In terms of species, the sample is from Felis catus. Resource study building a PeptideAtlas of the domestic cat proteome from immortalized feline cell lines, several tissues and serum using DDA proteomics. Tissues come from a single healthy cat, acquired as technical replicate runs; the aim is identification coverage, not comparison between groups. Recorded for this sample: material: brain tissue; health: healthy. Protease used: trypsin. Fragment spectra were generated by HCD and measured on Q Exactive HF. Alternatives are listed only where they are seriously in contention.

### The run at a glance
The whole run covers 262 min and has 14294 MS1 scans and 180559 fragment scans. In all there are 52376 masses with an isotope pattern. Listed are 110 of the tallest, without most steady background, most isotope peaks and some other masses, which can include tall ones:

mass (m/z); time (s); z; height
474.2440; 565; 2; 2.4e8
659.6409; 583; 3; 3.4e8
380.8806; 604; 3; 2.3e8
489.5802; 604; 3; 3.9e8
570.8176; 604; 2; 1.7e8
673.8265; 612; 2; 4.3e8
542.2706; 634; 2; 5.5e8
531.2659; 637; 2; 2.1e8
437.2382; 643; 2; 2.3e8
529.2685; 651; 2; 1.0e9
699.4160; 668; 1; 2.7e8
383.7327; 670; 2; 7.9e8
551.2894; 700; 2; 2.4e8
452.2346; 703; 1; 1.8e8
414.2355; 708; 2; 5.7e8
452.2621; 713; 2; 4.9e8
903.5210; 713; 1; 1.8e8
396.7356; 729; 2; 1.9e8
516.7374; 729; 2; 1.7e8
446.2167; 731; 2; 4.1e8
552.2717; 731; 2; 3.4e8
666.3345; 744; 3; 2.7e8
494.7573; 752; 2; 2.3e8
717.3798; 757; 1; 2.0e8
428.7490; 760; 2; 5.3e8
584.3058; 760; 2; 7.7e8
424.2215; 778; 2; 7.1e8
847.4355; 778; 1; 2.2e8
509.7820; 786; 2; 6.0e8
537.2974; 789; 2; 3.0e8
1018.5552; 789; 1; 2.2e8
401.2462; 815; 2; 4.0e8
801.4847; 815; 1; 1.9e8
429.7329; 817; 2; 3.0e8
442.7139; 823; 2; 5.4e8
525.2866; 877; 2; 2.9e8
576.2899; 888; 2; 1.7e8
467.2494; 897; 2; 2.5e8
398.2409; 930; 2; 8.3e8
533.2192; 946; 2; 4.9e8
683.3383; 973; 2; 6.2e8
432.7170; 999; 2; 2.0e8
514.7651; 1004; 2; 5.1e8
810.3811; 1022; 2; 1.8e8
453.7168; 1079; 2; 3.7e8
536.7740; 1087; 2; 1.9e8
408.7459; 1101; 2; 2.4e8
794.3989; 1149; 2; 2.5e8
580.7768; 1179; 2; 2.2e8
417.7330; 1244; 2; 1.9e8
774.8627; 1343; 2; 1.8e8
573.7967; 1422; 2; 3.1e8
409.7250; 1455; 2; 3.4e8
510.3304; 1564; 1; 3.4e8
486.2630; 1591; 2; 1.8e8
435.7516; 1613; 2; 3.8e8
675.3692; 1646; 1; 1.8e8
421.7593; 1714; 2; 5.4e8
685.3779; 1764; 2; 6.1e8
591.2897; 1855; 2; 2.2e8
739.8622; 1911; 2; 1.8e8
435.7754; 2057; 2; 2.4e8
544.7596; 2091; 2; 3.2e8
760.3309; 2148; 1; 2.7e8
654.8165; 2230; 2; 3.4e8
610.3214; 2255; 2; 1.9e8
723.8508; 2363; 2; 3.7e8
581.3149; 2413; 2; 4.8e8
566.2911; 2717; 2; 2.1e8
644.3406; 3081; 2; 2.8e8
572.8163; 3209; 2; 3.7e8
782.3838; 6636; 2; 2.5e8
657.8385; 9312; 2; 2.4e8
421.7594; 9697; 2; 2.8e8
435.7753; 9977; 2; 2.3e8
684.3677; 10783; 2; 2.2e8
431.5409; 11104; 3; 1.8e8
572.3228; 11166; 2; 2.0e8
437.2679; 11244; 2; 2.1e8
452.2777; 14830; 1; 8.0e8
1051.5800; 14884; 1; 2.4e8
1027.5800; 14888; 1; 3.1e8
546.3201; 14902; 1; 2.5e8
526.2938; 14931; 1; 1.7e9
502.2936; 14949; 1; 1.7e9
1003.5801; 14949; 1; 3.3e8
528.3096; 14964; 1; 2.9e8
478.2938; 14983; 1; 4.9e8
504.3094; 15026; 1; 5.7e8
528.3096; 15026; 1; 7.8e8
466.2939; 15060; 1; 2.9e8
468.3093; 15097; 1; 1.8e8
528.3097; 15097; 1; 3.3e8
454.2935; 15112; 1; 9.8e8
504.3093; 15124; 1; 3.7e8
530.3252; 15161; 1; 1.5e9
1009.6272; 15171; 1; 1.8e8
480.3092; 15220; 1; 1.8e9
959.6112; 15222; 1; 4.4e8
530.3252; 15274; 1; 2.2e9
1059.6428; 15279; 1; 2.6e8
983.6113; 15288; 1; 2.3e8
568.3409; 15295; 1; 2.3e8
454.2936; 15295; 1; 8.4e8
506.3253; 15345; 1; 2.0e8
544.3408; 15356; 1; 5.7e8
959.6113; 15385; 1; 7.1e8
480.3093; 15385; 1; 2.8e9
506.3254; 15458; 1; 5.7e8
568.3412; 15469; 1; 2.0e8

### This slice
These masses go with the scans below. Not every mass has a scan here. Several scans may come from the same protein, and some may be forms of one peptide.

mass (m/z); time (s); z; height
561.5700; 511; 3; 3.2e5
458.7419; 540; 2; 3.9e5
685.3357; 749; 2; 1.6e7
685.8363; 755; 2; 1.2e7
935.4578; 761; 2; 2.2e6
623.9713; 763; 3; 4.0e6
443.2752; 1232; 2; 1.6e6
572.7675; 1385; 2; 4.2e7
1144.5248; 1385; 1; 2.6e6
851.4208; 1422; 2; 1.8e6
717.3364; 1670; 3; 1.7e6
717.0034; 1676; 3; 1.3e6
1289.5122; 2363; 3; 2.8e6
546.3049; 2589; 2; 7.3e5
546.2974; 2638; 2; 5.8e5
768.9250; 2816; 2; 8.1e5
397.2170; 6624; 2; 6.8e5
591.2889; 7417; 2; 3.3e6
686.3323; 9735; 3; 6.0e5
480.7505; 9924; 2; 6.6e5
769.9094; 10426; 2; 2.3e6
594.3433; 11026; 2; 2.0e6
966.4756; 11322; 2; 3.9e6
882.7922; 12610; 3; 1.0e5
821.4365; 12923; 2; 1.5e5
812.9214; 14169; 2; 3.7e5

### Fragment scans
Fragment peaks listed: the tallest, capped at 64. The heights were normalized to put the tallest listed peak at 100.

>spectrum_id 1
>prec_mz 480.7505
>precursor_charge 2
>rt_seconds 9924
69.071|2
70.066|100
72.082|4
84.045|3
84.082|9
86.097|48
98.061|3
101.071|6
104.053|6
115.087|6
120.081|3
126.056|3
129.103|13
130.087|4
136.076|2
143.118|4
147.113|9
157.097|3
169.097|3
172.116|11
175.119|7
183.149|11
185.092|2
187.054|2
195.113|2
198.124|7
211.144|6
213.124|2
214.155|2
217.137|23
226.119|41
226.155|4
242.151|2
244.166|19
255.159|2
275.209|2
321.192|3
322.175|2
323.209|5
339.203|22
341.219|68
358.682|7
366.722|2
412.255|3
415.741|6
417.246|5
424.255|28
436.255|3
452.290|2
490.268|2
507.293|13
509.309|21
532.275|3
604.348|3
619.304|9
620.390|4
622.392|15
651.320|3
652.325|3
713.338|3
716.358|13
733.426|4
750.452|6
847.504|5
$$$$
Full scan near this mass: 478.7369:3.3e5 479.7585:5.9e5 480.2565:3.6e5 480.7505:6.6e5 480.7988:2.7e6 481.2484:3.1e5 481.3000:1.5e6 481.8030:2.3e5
Peak assignments: imm(P) (70.066), imm(E-H2O) (84.045), imm(L/I) (86.097), imm(M) (104.053), y1 (175.119), a2 (217.137), y6 2+ (358.682), y3 (417.246), y4 (532.275), y5 (619.304), y6 (716.358)
Proposed peptide: MIPSDLER, 75%
Likely co-fragmented peptide: IPQLPAPPK, charge 2, m/z 480.80; its peaks: y1 (147.113), b2 (211.144), y2 (244.166), b3 (339.203), y3 (341.219), y4 (412.255), b4 (452.290), y5 (509.309), y6 (622.392), y7 (750.452), y8 (847.504)

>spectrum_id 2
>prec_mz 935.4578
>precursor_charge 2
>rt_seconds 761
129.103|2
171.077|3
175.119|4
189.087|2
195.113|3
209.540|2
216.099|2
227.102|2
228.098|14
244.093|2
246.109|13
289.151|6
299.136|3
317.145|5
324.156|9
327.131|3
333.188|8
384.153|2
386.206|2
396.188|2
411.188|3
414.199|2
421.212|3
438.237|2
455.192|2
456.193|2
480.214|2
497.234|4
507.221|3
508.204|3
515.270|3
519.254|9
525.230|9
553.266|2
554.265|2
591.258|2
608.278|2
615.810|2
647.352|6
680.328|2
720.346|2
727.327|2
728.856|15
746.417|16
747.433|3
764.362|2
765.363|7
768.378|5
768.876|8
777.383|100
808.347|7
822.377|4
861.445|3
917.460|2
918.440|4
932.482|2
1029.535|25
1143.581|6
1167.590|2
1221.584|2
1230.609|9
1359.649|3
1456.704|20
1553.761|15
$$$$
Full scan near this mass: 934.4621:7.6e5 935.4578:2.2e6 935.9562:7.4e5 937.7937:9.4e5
Peak assignments: b2-H2O (171.077), y1 (175.119), b2 (189.087), int. PP (195.113), int. SGA (216.099), int. PE (227.102), b3-H2O (228.098), int. GEG (244.093), b3 (246.109), a4 (289.151), b4-H2O (299.136), b4 (317.145), int. PPE (324.156), y3 (333.188), a5 (386.206), b5-H2O (396.188), int. PPES (411.188), b5 (414.199), y10 2+ (515.270), y5 (519.254), int. PPESN (525.230), y12 2+ (615.810), y6 (647.352), y13 2+ (680.328), y14-NH3 2+ (720.346), b8 (727.327), y14 2+ (728.856), y7 (746.417), y15-H2O 2+ (768.378), y15-NH3 2+ (768.876), y15 2+ (777.383), y8 (861.445), y9 (932.482), y10 (1029.535), y11 (1143.581), y12 (1230.609), y13 (1359.649), y14 (1456.704), y15 (1553.761)
Proposed peptide: TSGAPPESNPADVKGEGTR, 99%

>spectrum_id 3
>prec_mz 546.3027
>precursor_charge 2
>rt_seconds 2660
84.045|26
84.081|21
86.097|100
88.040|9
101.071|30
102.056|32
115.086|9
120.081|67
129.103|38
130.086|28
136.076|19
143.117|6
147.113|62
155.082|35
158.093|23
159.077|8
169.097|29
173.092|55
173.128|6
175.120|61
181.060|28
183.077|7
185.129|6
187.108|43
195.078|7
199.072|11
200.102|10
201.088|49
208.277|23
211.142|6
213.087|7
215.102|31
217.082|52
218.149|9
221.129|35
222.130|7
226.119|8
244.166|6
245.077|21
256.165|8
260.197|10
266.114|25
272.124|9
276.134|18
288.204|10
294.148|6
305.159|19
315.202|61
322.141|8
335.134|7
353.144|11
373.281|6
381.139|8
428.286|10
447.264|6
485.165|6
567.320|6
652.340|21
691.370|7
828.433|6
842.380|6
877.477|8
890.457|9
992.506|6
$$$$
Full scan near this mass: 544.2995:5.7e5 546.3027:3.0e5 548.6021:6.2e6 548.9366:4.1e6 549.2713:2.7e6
Peak assignments: imm(Q-NH3) (84.045), imm(K-NH3) (84.081), imm(L/I) (86.097), imm(D) (88.040), imm(Q) (101.071), imm(F) (120.081), y1-H2O (129.103), y1-NH3 (130.086), y1 (147.113), a2 (187.108), b2 (215.102), y2 (218.149), y3 (315.202), int. SSF (322.141), y4 (428.286), y8 (877.477), y9 (992.506)
Proposed peptide: VDSSFQLPAK, 90%

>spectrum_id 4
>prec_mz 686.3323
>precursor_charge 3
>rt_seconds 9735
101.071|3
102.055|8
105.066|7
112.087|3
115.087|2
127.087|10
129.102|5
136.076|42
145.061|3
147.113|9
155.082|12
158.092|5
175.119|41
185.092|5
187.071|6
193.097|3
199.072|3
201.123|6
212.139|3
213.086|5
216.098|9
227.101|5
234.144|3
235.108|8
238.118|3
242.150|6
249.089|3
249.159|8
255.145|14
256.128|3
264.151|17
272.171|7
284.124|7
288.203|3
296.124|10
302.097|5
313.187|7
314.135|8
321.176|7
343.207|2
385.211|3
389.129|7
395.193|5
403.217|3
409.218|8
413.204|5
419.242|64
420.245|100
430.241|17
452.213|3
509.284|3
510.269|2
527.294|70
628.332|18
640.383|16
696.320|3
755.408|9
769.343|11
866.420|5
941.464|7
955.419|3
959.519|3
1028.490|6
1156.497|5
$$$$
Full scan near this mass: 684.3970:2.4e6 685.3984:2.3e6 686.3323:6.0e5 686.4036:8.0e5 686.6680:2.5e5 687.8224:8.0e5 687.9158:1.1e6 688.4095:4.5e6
Peak assignments: imm(E) (102.055), imm(R-NH3) (112.087), a2 (127.087), imm(Y) (136.076), int. SG (145.061), b2 (155.082), y1-NH3 (158.092), y1 (175.119), int. PS (185.092), int. GE (187.071), int. TV (201.123), int. PD (213.086), int. PE (227.101), y2-NH3 (255.145), a3 (256.128), y5 2+ (264.151), y2 (272.171), b3 (284.124), int. PDT-H2O (296.124), int. GED (302.097), int. PDT (314.135), y3 (343.207), int. SGED (389.129), int. PDTV (413.204), y4 (430.241), y5-H2O (509.284), y5-NH3 (510.269), y5 (527.294), y6 (640.383), b7 (696.320), y7 (755.408), b9 (866.420), y9 (941.464), y10 (1028.490)
Proposed peptide: GPEPDTVIGYSGEDLPSAPR, 99%

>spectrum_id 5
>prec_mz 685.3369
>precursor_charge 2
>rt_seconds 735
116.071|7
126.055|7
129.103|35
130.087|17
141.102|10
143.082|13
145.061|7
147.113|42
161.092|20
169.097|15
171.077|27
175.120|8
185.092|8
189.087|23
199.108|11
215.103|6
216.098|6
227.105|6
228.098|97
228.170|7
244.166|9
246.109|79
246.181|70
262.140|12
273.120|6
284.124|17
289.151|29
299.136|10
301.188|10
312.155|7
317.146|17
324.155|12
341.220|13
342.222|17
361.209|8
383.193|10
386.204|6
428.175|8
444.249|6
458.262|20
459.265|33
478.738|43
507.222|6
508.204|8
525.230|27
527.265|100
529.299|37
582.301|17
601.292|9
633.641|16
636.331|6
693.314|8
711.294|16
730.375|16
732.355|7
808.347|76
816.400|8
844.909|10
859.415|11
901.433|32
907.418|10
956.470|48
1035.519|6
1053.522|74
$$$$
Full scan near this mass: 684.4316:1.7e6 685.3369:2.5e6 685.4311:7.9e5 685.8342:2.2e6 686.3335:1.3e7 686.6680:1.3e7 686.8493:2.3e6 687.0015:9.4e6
Against scan 2, this peptide measures about 500.24 Da lighter. Shared peaks include that scan's b2, b3 and b4. Moved by the same mass: scan 2's y6 to 147.113 (y1 here), y7 to 246.181 (y2 here), y8 to 361.209 (y3 here), y10 to 529.299 (y5 here), y12 to 730.375 (y7 here).
Peak assignments: y1-H2O (129.103), y1-NH3 (130.087), int. AP-CO (141.102), int. SG (145.061), y1 (147.113), a2 (161.092), int. AP (169.097), b2-H2O (171.077), b2 (189.087), int. PE-CO (199.108), int. DV (215.103), int. SGA (216.098), int. PE (227.105), b3-H2O (228.098), y2-H2O (228.170), b3 (246.109), y2 (246.181), int. PAD (284.124), a4 (289.151), b4-H2O (299.136), b4 (317.146), int. PPE (324.155), y3 (361.209), int. PADV (383.193), int. PESN (428.175), y9 2+ (478.738), int. PPESN (525.230), y10 2+ (527.265), y5 (529.299), y7 (730.375), y8 (859.415), y9 (956.470), y10-H2O (1035.519), y10 (1053.522)
Proposed peptide: TSGAPPESNPADVK, 99%

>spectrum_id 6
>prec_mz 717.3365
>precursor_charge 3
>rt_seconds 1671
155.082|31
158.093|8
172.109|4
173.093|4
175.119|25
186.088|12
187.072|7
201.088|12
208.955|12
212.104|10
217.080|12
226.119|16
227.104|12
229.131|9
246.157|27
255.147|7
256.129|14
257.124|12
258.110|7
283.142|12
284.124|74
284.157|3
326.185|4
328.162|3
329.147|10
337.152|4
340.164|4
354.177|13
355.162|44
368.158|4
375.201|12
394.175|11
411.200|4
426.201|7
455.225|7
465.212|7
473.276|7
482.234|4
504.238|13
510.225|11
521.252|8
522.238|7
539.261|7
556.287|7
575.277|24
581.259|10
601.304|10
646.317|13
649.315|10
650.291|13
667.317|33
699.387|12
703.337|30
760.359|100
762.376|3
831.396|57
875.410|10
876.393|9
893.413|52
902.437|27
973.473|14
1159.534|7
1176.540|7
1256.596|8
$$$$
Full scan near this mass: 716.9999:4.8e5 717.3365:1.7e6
Peak assignments: b2 (155.082), y1-NH3 (158.093), int. EA-CO (173.093), y1 (175.119), int. GQ (186.088), int. GE (187.072), int. EA (201.088), b3 (212.104), int. QP (226.119), int. PE (227.104), y2-NH3 (229.131), y2 (246.157), a4 (255.147), int. QQ (257.124), int. GEA (258.110), b4 (283.142), int. EPG (284.124), a5 (326.185), int. AAGQ (328.162), int. GEAA (329.147), int. QPE-H2O (337.152), b5 (354.177), int. QPE (355.162), y3 (375.201), b6 (411.200), int. PGEAA (426.201), int. PGAAGQ (482.234), y4 (504.238), b7-H2O (521.252), b7-NH3 (522.238), b7 (539.261), y5 (575.277), int. PEPGEA (581.259), y6 (646.317), b8-H2O (649.315), b8-NH3 (650.291), b8 (667.317), y7 (703.337), y8 (760.359), y9 (831.396), b10-H2O (875.410), b10-NH3 (876.393), b10 (893.413), y10 (902.437), y11 (973.473), y13 (1159.534), b13 (1176.540), y14 (1256.596)
Proposed peptide: GPGAAGQQPEPGEAAAGGAAEEAR at M+1, 99%

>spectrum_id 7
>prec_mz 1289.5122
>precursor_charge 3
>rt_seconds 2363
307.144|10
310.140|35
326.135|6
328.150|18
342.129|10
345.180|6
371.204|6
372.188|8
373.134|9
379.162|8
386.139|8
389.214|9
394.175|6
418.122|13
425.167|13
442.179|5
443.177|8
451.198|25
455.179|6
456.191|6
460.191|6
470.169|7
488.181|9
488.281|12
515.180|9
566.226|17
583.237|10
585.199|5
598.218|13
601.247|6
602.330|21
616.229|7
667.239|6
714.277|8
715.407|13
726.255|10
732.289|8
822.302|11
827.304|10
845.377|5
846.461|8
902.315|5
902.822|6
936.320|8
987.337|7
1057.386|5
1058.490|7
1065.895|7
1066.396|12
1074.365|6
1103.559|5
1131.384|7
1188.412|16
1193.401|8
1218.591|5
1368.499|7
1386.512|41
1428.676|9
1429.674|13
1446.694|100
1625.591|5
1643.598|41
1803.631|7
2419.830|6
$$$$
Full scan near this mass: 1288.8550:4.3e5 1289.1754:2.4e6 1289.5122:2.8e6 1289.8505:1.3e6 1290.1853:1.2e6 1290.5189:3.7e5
Peak assignments: -
Proposed peptide: unidentified

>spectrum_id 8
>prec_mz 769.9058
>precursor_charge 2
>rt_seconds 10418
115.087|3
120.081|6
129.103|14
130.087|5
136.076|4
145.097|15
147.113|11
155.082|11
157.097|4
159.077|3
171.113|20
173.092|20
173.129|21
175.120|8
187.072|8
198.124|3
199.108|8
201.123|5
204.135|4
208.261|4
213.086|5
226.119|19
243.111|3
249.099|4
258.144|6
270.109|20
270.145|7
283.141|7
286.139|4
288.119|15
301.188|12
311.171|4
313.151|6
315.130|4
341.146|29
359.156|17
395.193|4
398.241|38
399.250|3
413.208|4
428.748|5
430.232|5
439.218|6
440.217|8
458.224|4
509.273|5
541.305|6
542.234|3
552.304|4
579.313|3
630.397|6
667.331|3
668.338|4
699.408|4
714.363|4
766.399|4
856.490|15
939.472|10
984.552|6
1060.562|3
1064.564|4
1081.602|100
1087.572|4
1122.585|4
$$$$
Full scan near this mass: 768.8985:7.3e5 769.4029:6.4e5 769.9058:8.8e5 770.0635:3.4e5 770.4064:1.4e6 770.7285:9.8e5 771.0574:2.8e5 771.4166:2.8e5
Peak assignments: int. TA-CO (145.097), int. PG (155.082), a2 (159.077), int. AV (171.113), int. TA (173.092), int. LS-CO (173.129), y1 (175.120), b2 (187.072), int. LS (201.123), int. PGA (226.119), b3-H2O (270.109), b3 (288.119), b4-H2O (341.146), b4 (359.156), y8 2+ (428.748), a5 (430.232), b5-H2O (440.217), b5 (458.224), y11 2+ (541.305), y6 (630.397), y8 (856.490), y10 (984.552), y11 (1081.602)
Proposed peptide: GETAVPGAPEALSALR, 99%
Likely co-fragmented peptide: TPPQRPAPQGGPGQPQGMQPPGK, charge 3, m/z 770.06; its peaks: y1 (147.113), b2 (199.108), y2 (204.135), y3 (301.188), y4 (398.241), y7 (714.363), y9 (939.472), b11 (1087.572)

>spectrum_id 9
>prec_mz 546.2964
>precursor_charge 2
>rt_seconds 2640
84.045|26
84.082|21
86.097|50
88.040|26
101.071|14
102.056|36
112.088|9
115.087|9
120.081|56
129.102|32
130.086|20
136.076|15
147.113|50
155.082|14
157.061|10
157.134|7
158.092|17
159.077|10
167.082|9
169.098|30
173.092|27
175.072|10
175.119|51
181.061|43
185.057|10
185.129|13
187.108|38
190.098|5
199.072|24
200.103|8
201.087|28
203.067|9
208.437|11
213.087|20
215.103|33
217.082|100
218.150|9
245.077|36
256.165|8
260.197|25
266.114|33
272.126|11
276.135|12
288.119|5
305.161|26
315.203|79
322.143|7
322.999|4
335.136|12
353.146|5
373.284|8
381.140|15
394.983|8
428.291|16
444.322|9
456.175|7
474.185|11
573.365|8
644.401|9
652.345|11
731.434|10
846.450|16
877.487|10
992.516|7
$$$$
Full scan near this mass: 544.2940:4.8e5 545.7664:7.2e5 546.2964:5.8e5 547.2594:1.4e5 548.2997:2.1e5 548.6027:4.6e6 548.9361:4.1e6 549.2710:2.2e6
The same precursor as scan 3 and at about the same time. Shared peaks include that scan's b2, y1, y2, y3, y4, y8 and y9.
Peak assignments: imm(Q-NH3) (84.045), imm(K-NH3) (84.082), imm(L/I) (86.097), imm(D) (88.040), imm(Q) (101.071), imm(F) (120.081), y1-H2O (129.102), y1-NH3 (130.086), y1 (147.113), a2 (187.108), b2 (215.103), y2 (218.150), y3 (315.203), int. SSF (322.143), y4 (428.291), y8 (877.487), y9 (992.516)
Proposed peptide: VDSSFQLPAK, 99%
Likely co-fragmented peptide: DEDSAEALLK, charge 2, m/z 545.77; its peaks: b2 (245.077), y2 (260.197), y3 (373.284), y4 (444.322), y5 (573.365), y6 (644.401), y7 (731.434)

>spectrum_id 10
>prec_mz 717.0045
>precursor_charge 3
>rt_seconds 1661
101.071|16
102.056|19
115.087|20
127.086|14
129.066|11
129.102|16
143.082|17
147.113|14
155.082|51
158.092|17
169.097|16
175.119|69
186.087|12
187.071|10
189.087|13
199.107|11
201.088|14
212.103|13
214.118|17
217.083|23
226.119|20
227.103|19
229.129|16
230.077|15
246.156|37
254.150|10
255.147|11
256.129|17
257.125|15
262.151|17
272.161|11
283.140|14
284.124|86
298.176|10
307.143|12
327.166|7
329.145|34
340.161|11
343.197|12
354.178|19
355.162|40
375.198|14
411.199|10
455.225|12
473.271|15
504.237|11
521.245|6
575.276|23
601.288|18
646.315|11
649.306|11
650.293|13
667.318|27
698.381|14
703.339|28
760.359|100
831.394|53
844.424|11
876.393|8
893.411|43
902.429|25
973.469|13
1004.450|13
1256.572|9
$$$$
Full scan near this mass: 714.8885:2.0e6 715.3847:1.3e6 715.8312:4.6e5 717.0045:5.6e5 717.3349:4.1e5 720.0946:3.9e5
Peak assignments: imm(Q) (101.071), imm(E) (102.056), int. AA-CO (115.087), a2 (127.086), int. GA (129.066), int. AA (143.082), b2 (155.082), y1-NH3 (158.092), y1 (175.119), int. GQ (186.087), int. GE (187.071), int. PE-CO (199.107), int. EA (201.088), b3 (212.103), int. AAA (214.118), int. QP (226.119), int. PE (227.103), y2-NH3 (229.129), y2 (246.156), a4 (255.147), int. QQ (257.125), b4 (283.140), int. EPG (284.124), int. GEAA (329.145), b5 (354.178), int. QPE (355.162), y3 (375.198), b6 (411.199), y4 (504.237), b7-H2O (521.245), y5 (575.276), y6 (646.315), b8-H2O (649.306), b8-NH3 (650.293), b8 (667.318), y7 (703.339), y8 (760.359), y9 (831.394), b10 (893.411), y10 (902.429), y11 (973.469)
Proposed peptide: GPGAAGQQPEPGEAAAGGAAEEAR, 99%

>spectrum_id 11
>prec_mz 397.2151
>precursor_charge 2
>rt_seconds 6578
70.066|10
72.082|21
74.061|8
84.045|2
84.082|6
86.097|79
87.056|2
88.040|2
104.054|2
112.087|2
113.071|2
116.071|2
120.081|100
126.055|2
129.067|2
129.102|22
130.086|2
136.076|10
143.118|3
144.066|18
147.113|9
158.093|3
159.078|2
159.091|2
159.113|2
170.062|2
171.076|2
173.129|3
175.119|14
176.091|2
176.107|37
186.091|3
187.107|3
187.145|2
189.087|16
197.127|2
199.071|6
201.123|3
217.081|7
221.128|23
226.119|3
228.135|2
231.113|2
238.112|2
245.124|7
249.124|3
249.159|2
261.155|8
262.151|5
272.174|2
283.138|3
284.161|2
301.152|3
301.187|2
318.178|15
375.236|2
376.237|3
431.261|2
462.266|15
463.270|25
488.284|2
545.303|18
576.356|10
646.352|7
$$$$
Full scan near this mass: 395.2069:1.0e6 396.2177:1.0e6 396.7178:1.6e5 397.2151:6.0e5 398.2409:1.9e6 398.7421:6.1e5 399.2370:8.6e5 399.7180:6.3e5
Peak assignments: imm(T) (74.061), imm(K-NH3) (84.082), imm(L/I) (86.097), imm(N) (87.056), imm(F) (120.081), y1-H2O (129.102), y1-NH3 (130.086), y1 (147.113), int. TG (159.078), a2 (221.128), int. GGI (228.135), b2-H2O (231.113), b2 (249.124), y2 (261.155), y3-NH3 (301.152), y3 (318.178), y4 (431.261), y5 (488.284), y6 (545.303), y7 (646.352)
Proposed peptide: FTGGIGNK, 99%

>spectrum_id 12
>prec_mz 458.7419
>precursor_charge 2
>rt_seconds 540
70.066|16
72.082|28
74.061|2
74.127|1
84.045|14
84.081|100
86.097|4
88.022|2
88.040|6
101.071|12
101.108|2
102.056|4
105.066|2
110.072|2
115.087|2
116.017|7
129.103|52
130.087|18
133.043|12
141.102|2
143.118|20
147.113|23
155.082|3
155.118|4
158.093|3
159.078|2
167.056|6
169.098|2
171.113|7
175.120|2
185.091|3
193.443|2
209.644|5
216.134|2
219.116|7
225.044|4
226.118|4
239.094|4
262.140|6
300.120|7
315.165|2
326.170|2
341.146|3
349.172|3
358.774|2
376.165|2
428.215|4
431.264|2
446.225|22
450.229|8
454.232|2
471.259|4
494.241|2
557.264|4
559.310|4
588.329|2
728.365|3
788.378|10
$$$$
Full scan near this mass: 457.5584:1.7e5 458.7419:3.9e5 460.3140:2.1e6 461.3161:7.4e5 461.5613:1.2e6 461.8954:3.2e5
Peak assignments: imm(P) (70.066), imm(K-NH3) (84.081), imm(L/I) (86.097), imm(D) (88.040), a1 (101.108), y1-H2O (129.103), y1-NH3 (130.087), y1 (147.113), b2-NH3 (169.098), b3-NH3 (226.118), y2 (262.140), int. PSD (300.120), int. DLP (326.170), b4-NH3 (341.146), y3 (349.172), y4-H2O (428.215), y4 (446.225), precursor-NH3 2+ (450.229), b5-NH3 (454.232), b5 (471.259), y5 (559.310), y8 (788.378)
Proposed peptide: KGGDLPSDK, 99%

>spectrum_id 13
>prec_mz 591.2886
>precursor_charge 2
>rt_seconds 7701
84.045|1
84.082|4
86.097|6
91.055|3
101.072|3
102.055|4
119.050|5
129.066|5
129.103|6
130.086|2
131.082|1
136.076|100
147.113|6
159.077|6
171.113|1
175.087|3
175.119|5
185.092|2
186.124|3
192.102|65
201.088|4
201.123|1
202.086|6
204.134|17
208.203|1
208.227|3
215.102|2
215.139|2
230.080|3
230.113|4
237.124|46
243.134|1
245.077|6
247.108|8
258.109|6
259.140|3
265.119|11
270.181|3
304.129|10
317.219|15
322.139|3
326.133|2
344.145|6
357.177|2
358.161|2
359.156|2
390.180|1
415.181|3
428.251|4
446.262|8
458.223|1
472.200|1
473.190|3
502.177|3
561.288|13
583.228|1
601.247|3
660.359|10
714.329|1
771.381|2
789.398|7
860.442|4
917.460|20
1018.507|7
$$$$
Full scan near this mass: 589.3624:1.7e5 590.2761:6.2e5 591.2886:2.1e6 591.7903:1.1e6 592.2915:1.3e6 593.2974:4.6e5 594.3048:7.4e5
Peak assignments: imm(E-H2O) (84.045), imm(K-NH3) (84.082), imm(L/I) (86.097), int. GA-CO (101.072), imm(E) (102.055), int. GA (129.066), y1-H2O (129.103), y1-NH3 (130.086), int. TG-CO (131.082), imm(Y) (136.076), y1 (147.113), int. TG (159.077), int. LG (171.113), y2-H2O (186.124), int. AE (201.088), y2 (204.134), int. VD (215.102), int. EL-CO (215.139), int. TGA (230.113), a2 (237.124), int. EL (243.134), int. DE (245.077), b2-H2O (247.108), int. GAE (258.109), b2 (265.119), b3-H2O (304.129), y3 (317.219), b3 (322.139), int. EVD-H2O (326.133), int. EVD (344.145), int. GAEV (357.177), int. DEL (358.161), int. TGAE (359.156), int. AEVD (415.181), y4-H2O (428.251), y4 (446.262), int. EVDE (473.190), y5 (561.288), y6 (660.359), y7 (789.398), y8 (860.442), y9 (917.460), y10 (1018.507)
Proposed peptide: YTGAEVDELGK, 99%

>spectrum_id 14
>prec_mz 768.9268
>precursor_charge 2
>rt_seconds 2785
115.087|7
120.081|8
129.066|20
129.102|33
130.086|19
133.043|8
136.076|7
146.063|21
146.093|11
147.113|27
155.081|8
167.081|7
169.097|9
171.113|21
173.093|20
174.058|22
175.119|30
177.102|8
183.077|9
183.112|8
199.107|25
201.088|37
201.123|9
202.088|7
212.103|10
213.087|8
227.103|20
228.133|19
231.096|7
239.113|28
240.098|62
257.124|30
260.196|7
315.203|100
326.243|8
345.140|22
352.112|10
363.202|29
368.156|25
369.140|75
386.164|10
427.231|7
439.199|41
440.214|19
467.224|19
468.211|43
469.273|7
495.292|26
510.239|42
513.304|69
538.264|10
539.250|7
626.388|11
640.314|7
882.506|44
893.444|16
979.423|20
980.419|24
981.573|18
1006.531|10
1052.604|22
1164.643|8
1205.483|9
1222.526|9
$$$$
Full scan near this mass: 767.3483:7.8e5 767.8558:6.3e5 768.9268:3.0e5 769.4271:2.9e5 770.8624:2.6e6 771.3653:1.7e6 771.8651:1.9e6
Peak assignments: int. GA (129.066), y1-H2O (129.102), y1-NH3 (130.086), y1 (147.113), int. PA (169.097), int. VA (171.113), int. PT (199.107), y2-NH3 (201.123), int. AVG (228.133), b2-H2O (239.113), b2-NH3 (240.098), b2 (257.124), y3 (315.203), b3-H2O (368.156), b3-NH3 (369.140), b3 (386.164), b4-H2O (467.224), b4-NH3 (468.211), y5-H2O (495.292), y5 (513.304), b5-H2O (538.264), b5-NH3 (539.250), y6 (626.388), y10 (882.506), b10-H2O (893.444), y11 (981.573), b11-H2O (1006.531), y12 (1052.604)
Proposed peptide: QQEVAVGGAALPTPAK, 99%

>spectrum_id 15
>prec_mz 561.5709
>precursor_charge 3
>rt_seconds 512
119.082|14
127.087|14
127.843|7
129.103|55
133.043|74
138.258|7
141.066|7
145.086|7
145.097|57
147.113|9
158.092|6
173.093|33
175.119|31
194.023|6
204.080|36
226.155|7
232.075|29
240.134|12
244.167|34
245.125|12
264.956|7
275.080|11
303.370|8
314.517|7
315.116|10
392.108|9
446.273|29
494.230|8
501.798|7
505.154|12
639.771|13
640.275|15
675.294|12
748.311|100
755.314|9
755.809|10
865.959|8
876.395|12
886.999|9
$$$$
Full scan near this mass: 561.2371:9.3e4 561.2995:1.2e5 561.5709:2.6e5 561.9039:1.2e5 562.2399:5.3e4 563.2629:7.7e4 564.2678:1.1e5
Peak assignments: y1-H2O (129.103), imm(C(cam)) (133.043), a2 (145.097), y1 (147.113), b2 (173.093), y2-H2O (226.155), y2 (244.167), b3-H2O (315.116), int. C[Carbamidomethyl]AC[Carbamidomethyl] (392.108), y8-NH3 2+ (494.230), int. PC[Carbamidomethyl]SC[Carbamidomethyl] (505.154), y10 2+ (639.771), y10 2+ isotope (640.275), y11 2+ (675.294), y6 (748.311), y12 2+ (755.314), y7 (876.395)
Proposed peptide: ATC[Carbamidomethyl]AC[Carbamidomethyl]NQKPC[Carbamidomethyl]SC[Carbamidomethyl]PK at M+1, 99%

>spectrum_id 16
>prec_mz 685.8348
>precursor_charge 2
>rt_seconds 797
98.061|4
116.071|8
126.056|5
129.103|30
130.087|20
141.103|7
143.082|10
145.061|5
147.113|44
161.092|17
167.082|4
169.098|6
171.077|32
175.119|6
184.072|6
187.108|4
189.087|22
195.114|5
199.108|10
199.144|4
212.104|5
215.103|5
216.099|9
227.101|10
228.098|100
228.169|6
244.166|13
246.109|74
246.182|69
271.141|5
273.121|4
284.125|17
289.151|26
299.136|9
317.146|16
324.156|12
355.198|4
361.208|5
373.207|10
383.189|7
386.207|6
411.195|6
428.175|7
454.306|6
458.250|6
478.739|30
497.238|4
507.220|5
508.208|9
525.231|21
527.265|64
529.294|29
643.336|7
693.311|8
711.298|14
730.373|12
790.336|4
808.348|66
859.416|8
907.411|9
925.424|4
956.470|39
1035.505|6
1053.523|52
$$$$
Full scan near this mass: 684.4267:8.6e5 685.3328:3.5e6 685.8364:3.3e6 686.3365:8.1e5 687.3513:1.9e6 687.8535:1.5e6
Peak assignments: y1-H2O (129.103), y1-NH3 (130.087), int. AP-CO (141.103), int. SG (145.061), y1 (147.113), a2 (161.092), int. AP (169.098), b2-H2O (171.077), int. DV-CO (187.108), b2 (189.087), int. PP (195.114), int. PE-CO (199.108), int. NP (212.104), int. DV (215.103), int. SGA (216.099), int. PE (227.101), b3-H2O (228.098), y2-H2O (228.169), b3 (246.109), y2 (246.182), int. PAD (284.125), a4 (289.151), b4-H2O (299.136), b4 (317.146), int. PPE (324.156), y3 (361.208), y9 2+ (478.739), int. PPESN (525.231), y10 2+ (527.265), y5 (529.294), y6 (643.336), y7 (730.373), y8 (859.416), y9 (956.470), y10-H2O (1035.505), y10 (1053.523)
Proposed peptide: TSGAPPESNPADVK at M+1, 99%

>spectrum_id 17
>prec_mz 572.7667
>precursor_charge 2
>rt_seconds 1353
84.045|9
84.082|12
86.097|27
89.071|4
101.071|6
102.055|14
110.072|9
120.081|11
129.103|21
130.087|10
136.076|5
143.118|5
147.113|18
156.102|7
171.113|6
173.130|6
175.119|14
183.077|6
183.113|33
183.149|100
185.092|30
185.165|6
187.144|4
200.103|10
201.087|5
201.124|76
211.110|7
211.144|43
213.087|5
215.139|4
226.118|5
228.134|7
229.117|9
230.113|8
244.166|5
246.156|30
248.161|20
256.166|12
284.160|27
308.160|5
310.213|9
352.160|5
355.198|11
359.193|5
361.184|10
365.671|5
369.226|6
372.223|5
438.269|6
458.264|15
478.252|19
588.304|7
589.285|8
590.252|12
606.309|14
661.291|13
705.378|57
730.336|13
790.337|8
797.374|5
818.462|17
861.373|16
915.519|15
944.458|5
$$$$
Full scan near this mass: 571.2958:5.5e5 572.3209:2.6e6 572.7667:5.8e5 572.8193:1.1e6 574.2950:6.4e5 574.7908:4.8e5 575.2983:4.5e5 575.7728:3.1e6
Peak assignments: imm(E-H2O) (84.045), imm(E) (102.055), y1 (175.119), b2 (185.092), y2 (246.156), a3 (256.166), b3 (284.160), b4 (355.198), y3 (361.184), y6 (590.252), y7 (661.291), y8 (790.337), y9 (861.373)
Proposed peptide: [Acetyl]-AAVAEAGGDDAR, 99%

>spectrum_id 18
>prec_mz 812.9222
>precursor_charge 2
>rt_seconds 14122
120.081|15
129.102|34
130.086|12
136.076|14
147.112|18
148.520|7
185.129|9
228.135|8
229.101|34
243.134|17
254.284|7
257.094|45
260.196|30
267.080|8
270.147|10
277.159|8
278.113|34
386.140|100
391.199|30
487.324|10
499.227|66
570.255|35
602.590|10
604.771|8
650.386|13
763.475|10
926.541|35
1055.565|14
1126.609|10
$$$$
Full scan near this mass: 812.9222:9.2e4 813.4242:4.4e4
Peak assignments: y1-H2O (129.102), y1-NH3 (130.086), imm(Y) (136.076), y1 (147.112), int. LA (185.129), int. NI (228.135), a2 (229.101), int. LE (243.134), b2 (257.094), y2 (260.196), int. YN (278.113), b3 (386.140), int. LYN (391.199), y4 (487.324), b4 (499.227), b5 (570.255), y5 (650.386), y6 (763.475), y7 (926.541), y8 (1055.565), y9 (1126.609)
Proposed peptide: C[Pyro-carbamidomethyl]LELAEYLYNIIK, 75%

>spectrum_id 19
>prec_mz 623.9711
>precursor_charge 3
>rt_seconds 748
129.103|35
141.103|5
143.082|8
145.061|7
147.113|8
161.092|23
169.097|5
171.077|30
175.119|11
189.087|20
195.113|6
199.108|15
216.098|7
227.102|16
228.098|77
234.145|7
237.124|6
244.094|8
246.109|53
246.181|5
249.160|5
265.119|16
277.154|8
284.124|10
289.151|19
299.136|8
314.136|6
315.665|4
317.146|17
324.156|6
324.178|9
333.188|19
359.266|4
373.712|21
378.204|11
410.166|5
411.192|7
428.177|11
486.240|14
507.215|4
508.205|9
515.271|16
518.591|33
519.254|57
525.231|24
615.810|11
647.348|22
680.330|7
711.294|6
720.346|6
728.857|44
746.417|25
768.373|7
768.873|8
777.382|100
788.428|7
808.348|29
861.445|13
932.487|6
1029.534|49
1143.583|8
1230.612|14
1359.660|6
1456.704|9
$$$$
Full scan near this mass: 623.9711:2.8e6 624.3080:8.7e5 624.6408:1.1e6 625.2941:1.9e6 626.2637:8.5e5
Same neutral mass as scan 2, at another charge and at about the same time. The peaks in common include that scan's y11, y12, y12 2+, y13, y13 2+, y14, y14 2+ and y15 2+.
Peak assignments: int. AP-CO (141.103), int. SG (145.061), a2 (161.092), int. AP (169.097), b2-H2O (171.077), y1 (175.119), b2 (189.087), int. PP (195.113), int. PE-CO (199.108), int. SGA (216.098), int. PE (227.102), b3-H2O (228.098), int. GEG (244.094), b3 (246.109), int. PAD (284.124), a4 (289.151), b4-H2O (299.136), int. PES (314.136), y6-NH3 2+ (315.665), b4 (317.146), int. PPE (324.156), y6 2+ (324.178), y3 (333.188), y7 2+ (373.712), int. PESN (428.177), y10 2+ (515.271), y5 (519.254), int. PPESN (525.231), y12 2+ (615.810), y6 (647.348), y13 2+ (680.330), y14-NH3 2+ (720.346), y14 2+ (728.857), y7 (746.417), y15-H2O 2+ (768.373), y15-NH3 2+ (768.873), y15 2+ (777.382), y8 (861.445), y9 (932.487), y10 (1029.534), y11 (1143.583), y12 (1230.612), y13 (1359.660), y14 (1456.704)
Proposed peptide: TSGAPPESNPADVKGEGTR, 99%

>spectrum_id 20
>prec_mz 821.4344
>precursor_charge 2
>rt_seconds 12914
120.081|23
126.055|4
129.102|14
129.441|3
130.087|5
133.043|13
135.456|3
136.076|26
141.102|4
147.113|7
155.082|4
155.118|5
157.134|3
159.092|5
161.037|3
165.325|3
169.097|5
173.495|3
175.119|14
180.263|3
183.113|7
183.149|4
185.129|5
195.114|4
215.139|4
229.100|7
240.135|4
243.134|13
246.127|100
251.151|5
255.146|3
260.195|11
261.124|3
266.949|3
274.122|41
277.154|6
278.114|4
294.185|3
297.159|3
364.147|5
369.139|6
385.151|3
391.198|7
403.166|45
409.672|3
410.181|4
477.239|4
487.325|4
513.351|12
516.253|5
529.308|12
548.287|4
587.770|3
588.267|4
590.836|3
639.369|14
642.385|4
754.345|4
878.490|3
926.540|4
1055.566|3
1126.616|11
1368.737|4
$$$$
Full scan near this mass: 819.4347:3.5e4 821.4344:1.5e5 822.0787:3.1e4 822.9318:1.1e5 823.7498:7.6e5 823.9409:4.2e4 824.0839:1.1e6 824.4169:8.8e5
Peak assignments: y1-H2O (129.102), y1-NH3 (130.087), a1 (133.043), imm(Y) (136.076), y1 (147.113), int. LA-CO (157.134), int. LA (185.129), int. LE-CO (215.139), int. LE (243.134), a2 (246.127), y2 (260.195), b2 (274.122), int. YL (277.154), int. YN (278.114), b3-H2O (385.151), int. LYN (391.198), b3 (403.166), int. LAEY (477.239), y4 (487.325), b4 (516.253), y7 (926.540), y8 (1055.566), y9 (1126.616), y11 (1368.737)
Proposed peptide: C[Carbamidomethyl]LELAEYLYNIIK, 99%

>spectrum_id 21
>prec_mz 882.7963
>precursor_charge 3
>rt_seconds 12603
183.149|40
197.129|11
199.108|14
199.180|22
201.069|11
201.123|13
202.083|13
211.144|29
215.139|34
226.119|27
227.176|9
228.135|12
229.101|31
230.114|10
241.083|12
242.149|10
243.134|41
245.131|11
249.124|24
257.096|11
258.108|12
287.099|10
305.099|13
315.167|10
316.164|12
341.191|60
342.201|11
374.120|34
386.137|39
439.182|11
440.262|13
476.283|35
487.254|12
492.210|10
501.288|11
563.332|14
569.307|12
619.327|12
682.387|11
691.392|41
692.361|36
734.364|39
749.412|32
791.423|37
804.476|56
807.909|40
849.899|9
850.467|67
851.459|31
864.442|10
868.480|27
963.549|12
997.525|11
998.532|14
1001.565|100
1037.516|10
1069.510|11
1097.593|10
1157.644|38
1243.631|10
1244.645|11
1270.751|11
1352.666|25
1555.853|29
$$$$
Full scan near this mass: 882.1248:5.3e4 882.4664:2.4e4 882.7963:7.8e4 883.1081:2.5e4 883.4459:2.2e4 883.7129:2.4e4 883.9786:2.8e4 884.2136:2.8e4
Peak assignments: -
Proposed peptide: not identified

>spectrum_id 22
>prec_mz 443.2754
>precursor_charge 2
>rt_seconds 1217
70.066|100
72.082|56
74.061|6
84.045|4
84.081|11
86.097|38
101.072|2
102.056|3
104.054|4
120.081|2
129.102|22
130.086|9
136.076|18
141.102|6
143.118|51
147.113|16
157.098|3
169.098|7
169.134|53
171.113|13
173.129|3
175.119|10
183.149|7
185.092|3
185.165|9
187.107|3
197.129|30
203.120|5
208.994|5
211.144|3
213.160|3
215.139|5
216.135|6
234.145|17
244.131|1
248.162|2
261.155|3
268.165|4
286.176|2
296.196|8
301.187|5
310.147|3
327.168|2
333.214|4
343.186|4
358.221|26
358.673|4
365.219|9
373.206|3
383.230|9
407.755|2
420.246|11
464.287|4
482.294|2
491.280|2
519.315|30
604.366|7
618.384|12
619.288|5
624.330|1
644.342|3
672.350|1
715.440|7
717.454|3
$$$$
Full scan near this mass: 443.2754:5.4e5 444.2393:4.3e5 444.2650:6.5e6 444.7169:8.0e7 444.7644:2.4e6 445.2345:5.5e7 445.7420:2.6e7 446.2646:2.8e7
Peak assignments: imm(P) (70.066), imm(V) (72.082), imm(K-NH3) (84.081), y1-H2O (129.102), y1-NH3 (130.086), a2 (143.118), y1 (147.113), int. VS-H2O (169.098), int. VP-CO (169.134), b2 (171.113), int. VS (187.107), int. VP (197.129), y2-H2O (216.135), y2 (234.145), b3 (268.165), int. VVS (286.176), int. VPV (296.196), y3 (333.214), y7 2+ (358.221), int. VSVS (373.206), int. PVVS (383.230), y8 2+ (407.755), y4 (420.246), int. PVVSV (482.294), y5 (519.315), y6 (618.384), y7 (715.440)
Proposed peptide: AVPVVSVSK, 99%

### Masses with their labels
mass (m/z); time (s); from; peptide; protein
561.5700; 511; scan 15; ATC[Carbamidomethyl]AC[Carbamidomethyl]NQKPC[Carbamidomethyl]SC[Carbamidomethyl]PK at M+1; GAD2
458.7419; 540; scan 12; KGGDLPSDK; NFASC
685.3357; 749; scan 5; TSGAPPESNPADVK; NFASC
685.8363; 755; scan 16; TSGAPPESNPADVK at M+1; NFASC
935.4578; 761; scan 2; TSGAPPESNPADVKGEGTR; NFASC
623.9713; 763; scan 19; TSGAPPESNPADVKGEGTR; NFASC
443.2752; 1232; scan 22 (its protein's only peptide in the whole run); AVPVVSVSK; KIT (rests on one peptide)
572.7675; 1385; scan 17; [Acetyl]-AAVAEAGGDDAR; PGP
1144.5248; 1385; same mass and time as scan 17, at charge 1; [Acetyl]-AAVAEAGGDDAR; PGP
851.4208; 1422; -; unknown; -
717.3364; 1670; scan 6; GPGAAGQQPEPGEAAAGGAAEEAR at M+1; ACBD3
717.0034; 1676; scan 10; GPGAAGQQPEPGEAAAGGAAEEAR; ACBD3
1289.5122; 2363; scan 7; unknown; -
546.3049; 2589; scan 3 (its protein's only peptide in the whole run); VDSSFQLPAK; INPP5J (rests on one peptide)
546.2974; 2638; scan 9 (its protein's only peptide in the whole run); VDSSFQLPAK; INPP5J (rests on one peptide)
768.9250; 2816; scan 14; QQEVAVGGAALPTPAK; ACBD3
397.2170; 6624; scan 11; FTGGIGNK; GAD2
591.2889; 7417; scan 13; YTGAEVDELGK; PEBP1
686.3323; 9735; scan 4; GPEPDTVIGYSGEDLPSAPR; a variant or close relative of NFASC
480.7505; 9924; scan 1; MIPSDLER (uncertain); GAD2, if the peptide is right
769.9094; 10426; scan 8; GETAVPGAPEALSALR; PGP
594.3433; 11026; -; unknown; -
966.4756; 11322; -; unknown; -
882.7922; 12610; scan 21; unknown; -
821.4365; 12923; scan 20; C[Carbamidomethyl]LELAEYLYNIIK; GAD2
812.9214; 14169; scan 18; C[Pyro-carbamidomethyl]LELAEYLYNIIK (uncertain); GAD2, if the peptide is right

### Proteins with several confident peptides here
- Scans 2, 4, 5, 12, 16 and 19: 4 peptides of Neurofascin (NFASC, A0ABI7YDX1) or of its close relatives.
- Scans 6, 10 and 14: 2 peptides of Acyl-CoA binding domain containing 3 (ACBD3, A0ABI7WT68). These scans cover residues 50-73 and 307-322 of its 528 residues.
- Scans 8 and 17: 2 peptides of Glycerol-3-phosphate phosphatase (PGP, A0ABI7WIH8). These scans cover residues 2-13 and 43-58 of its 322 residues.
- Scans 11, 15 and 20: 3 peptides of Glutamate decarboxylase 2 (GAD2, A0ABI7YK01). These scans cover residues 36-43, 71-84 and 474-486 of its 585 residues. Scans 1 and 18 may belong here too.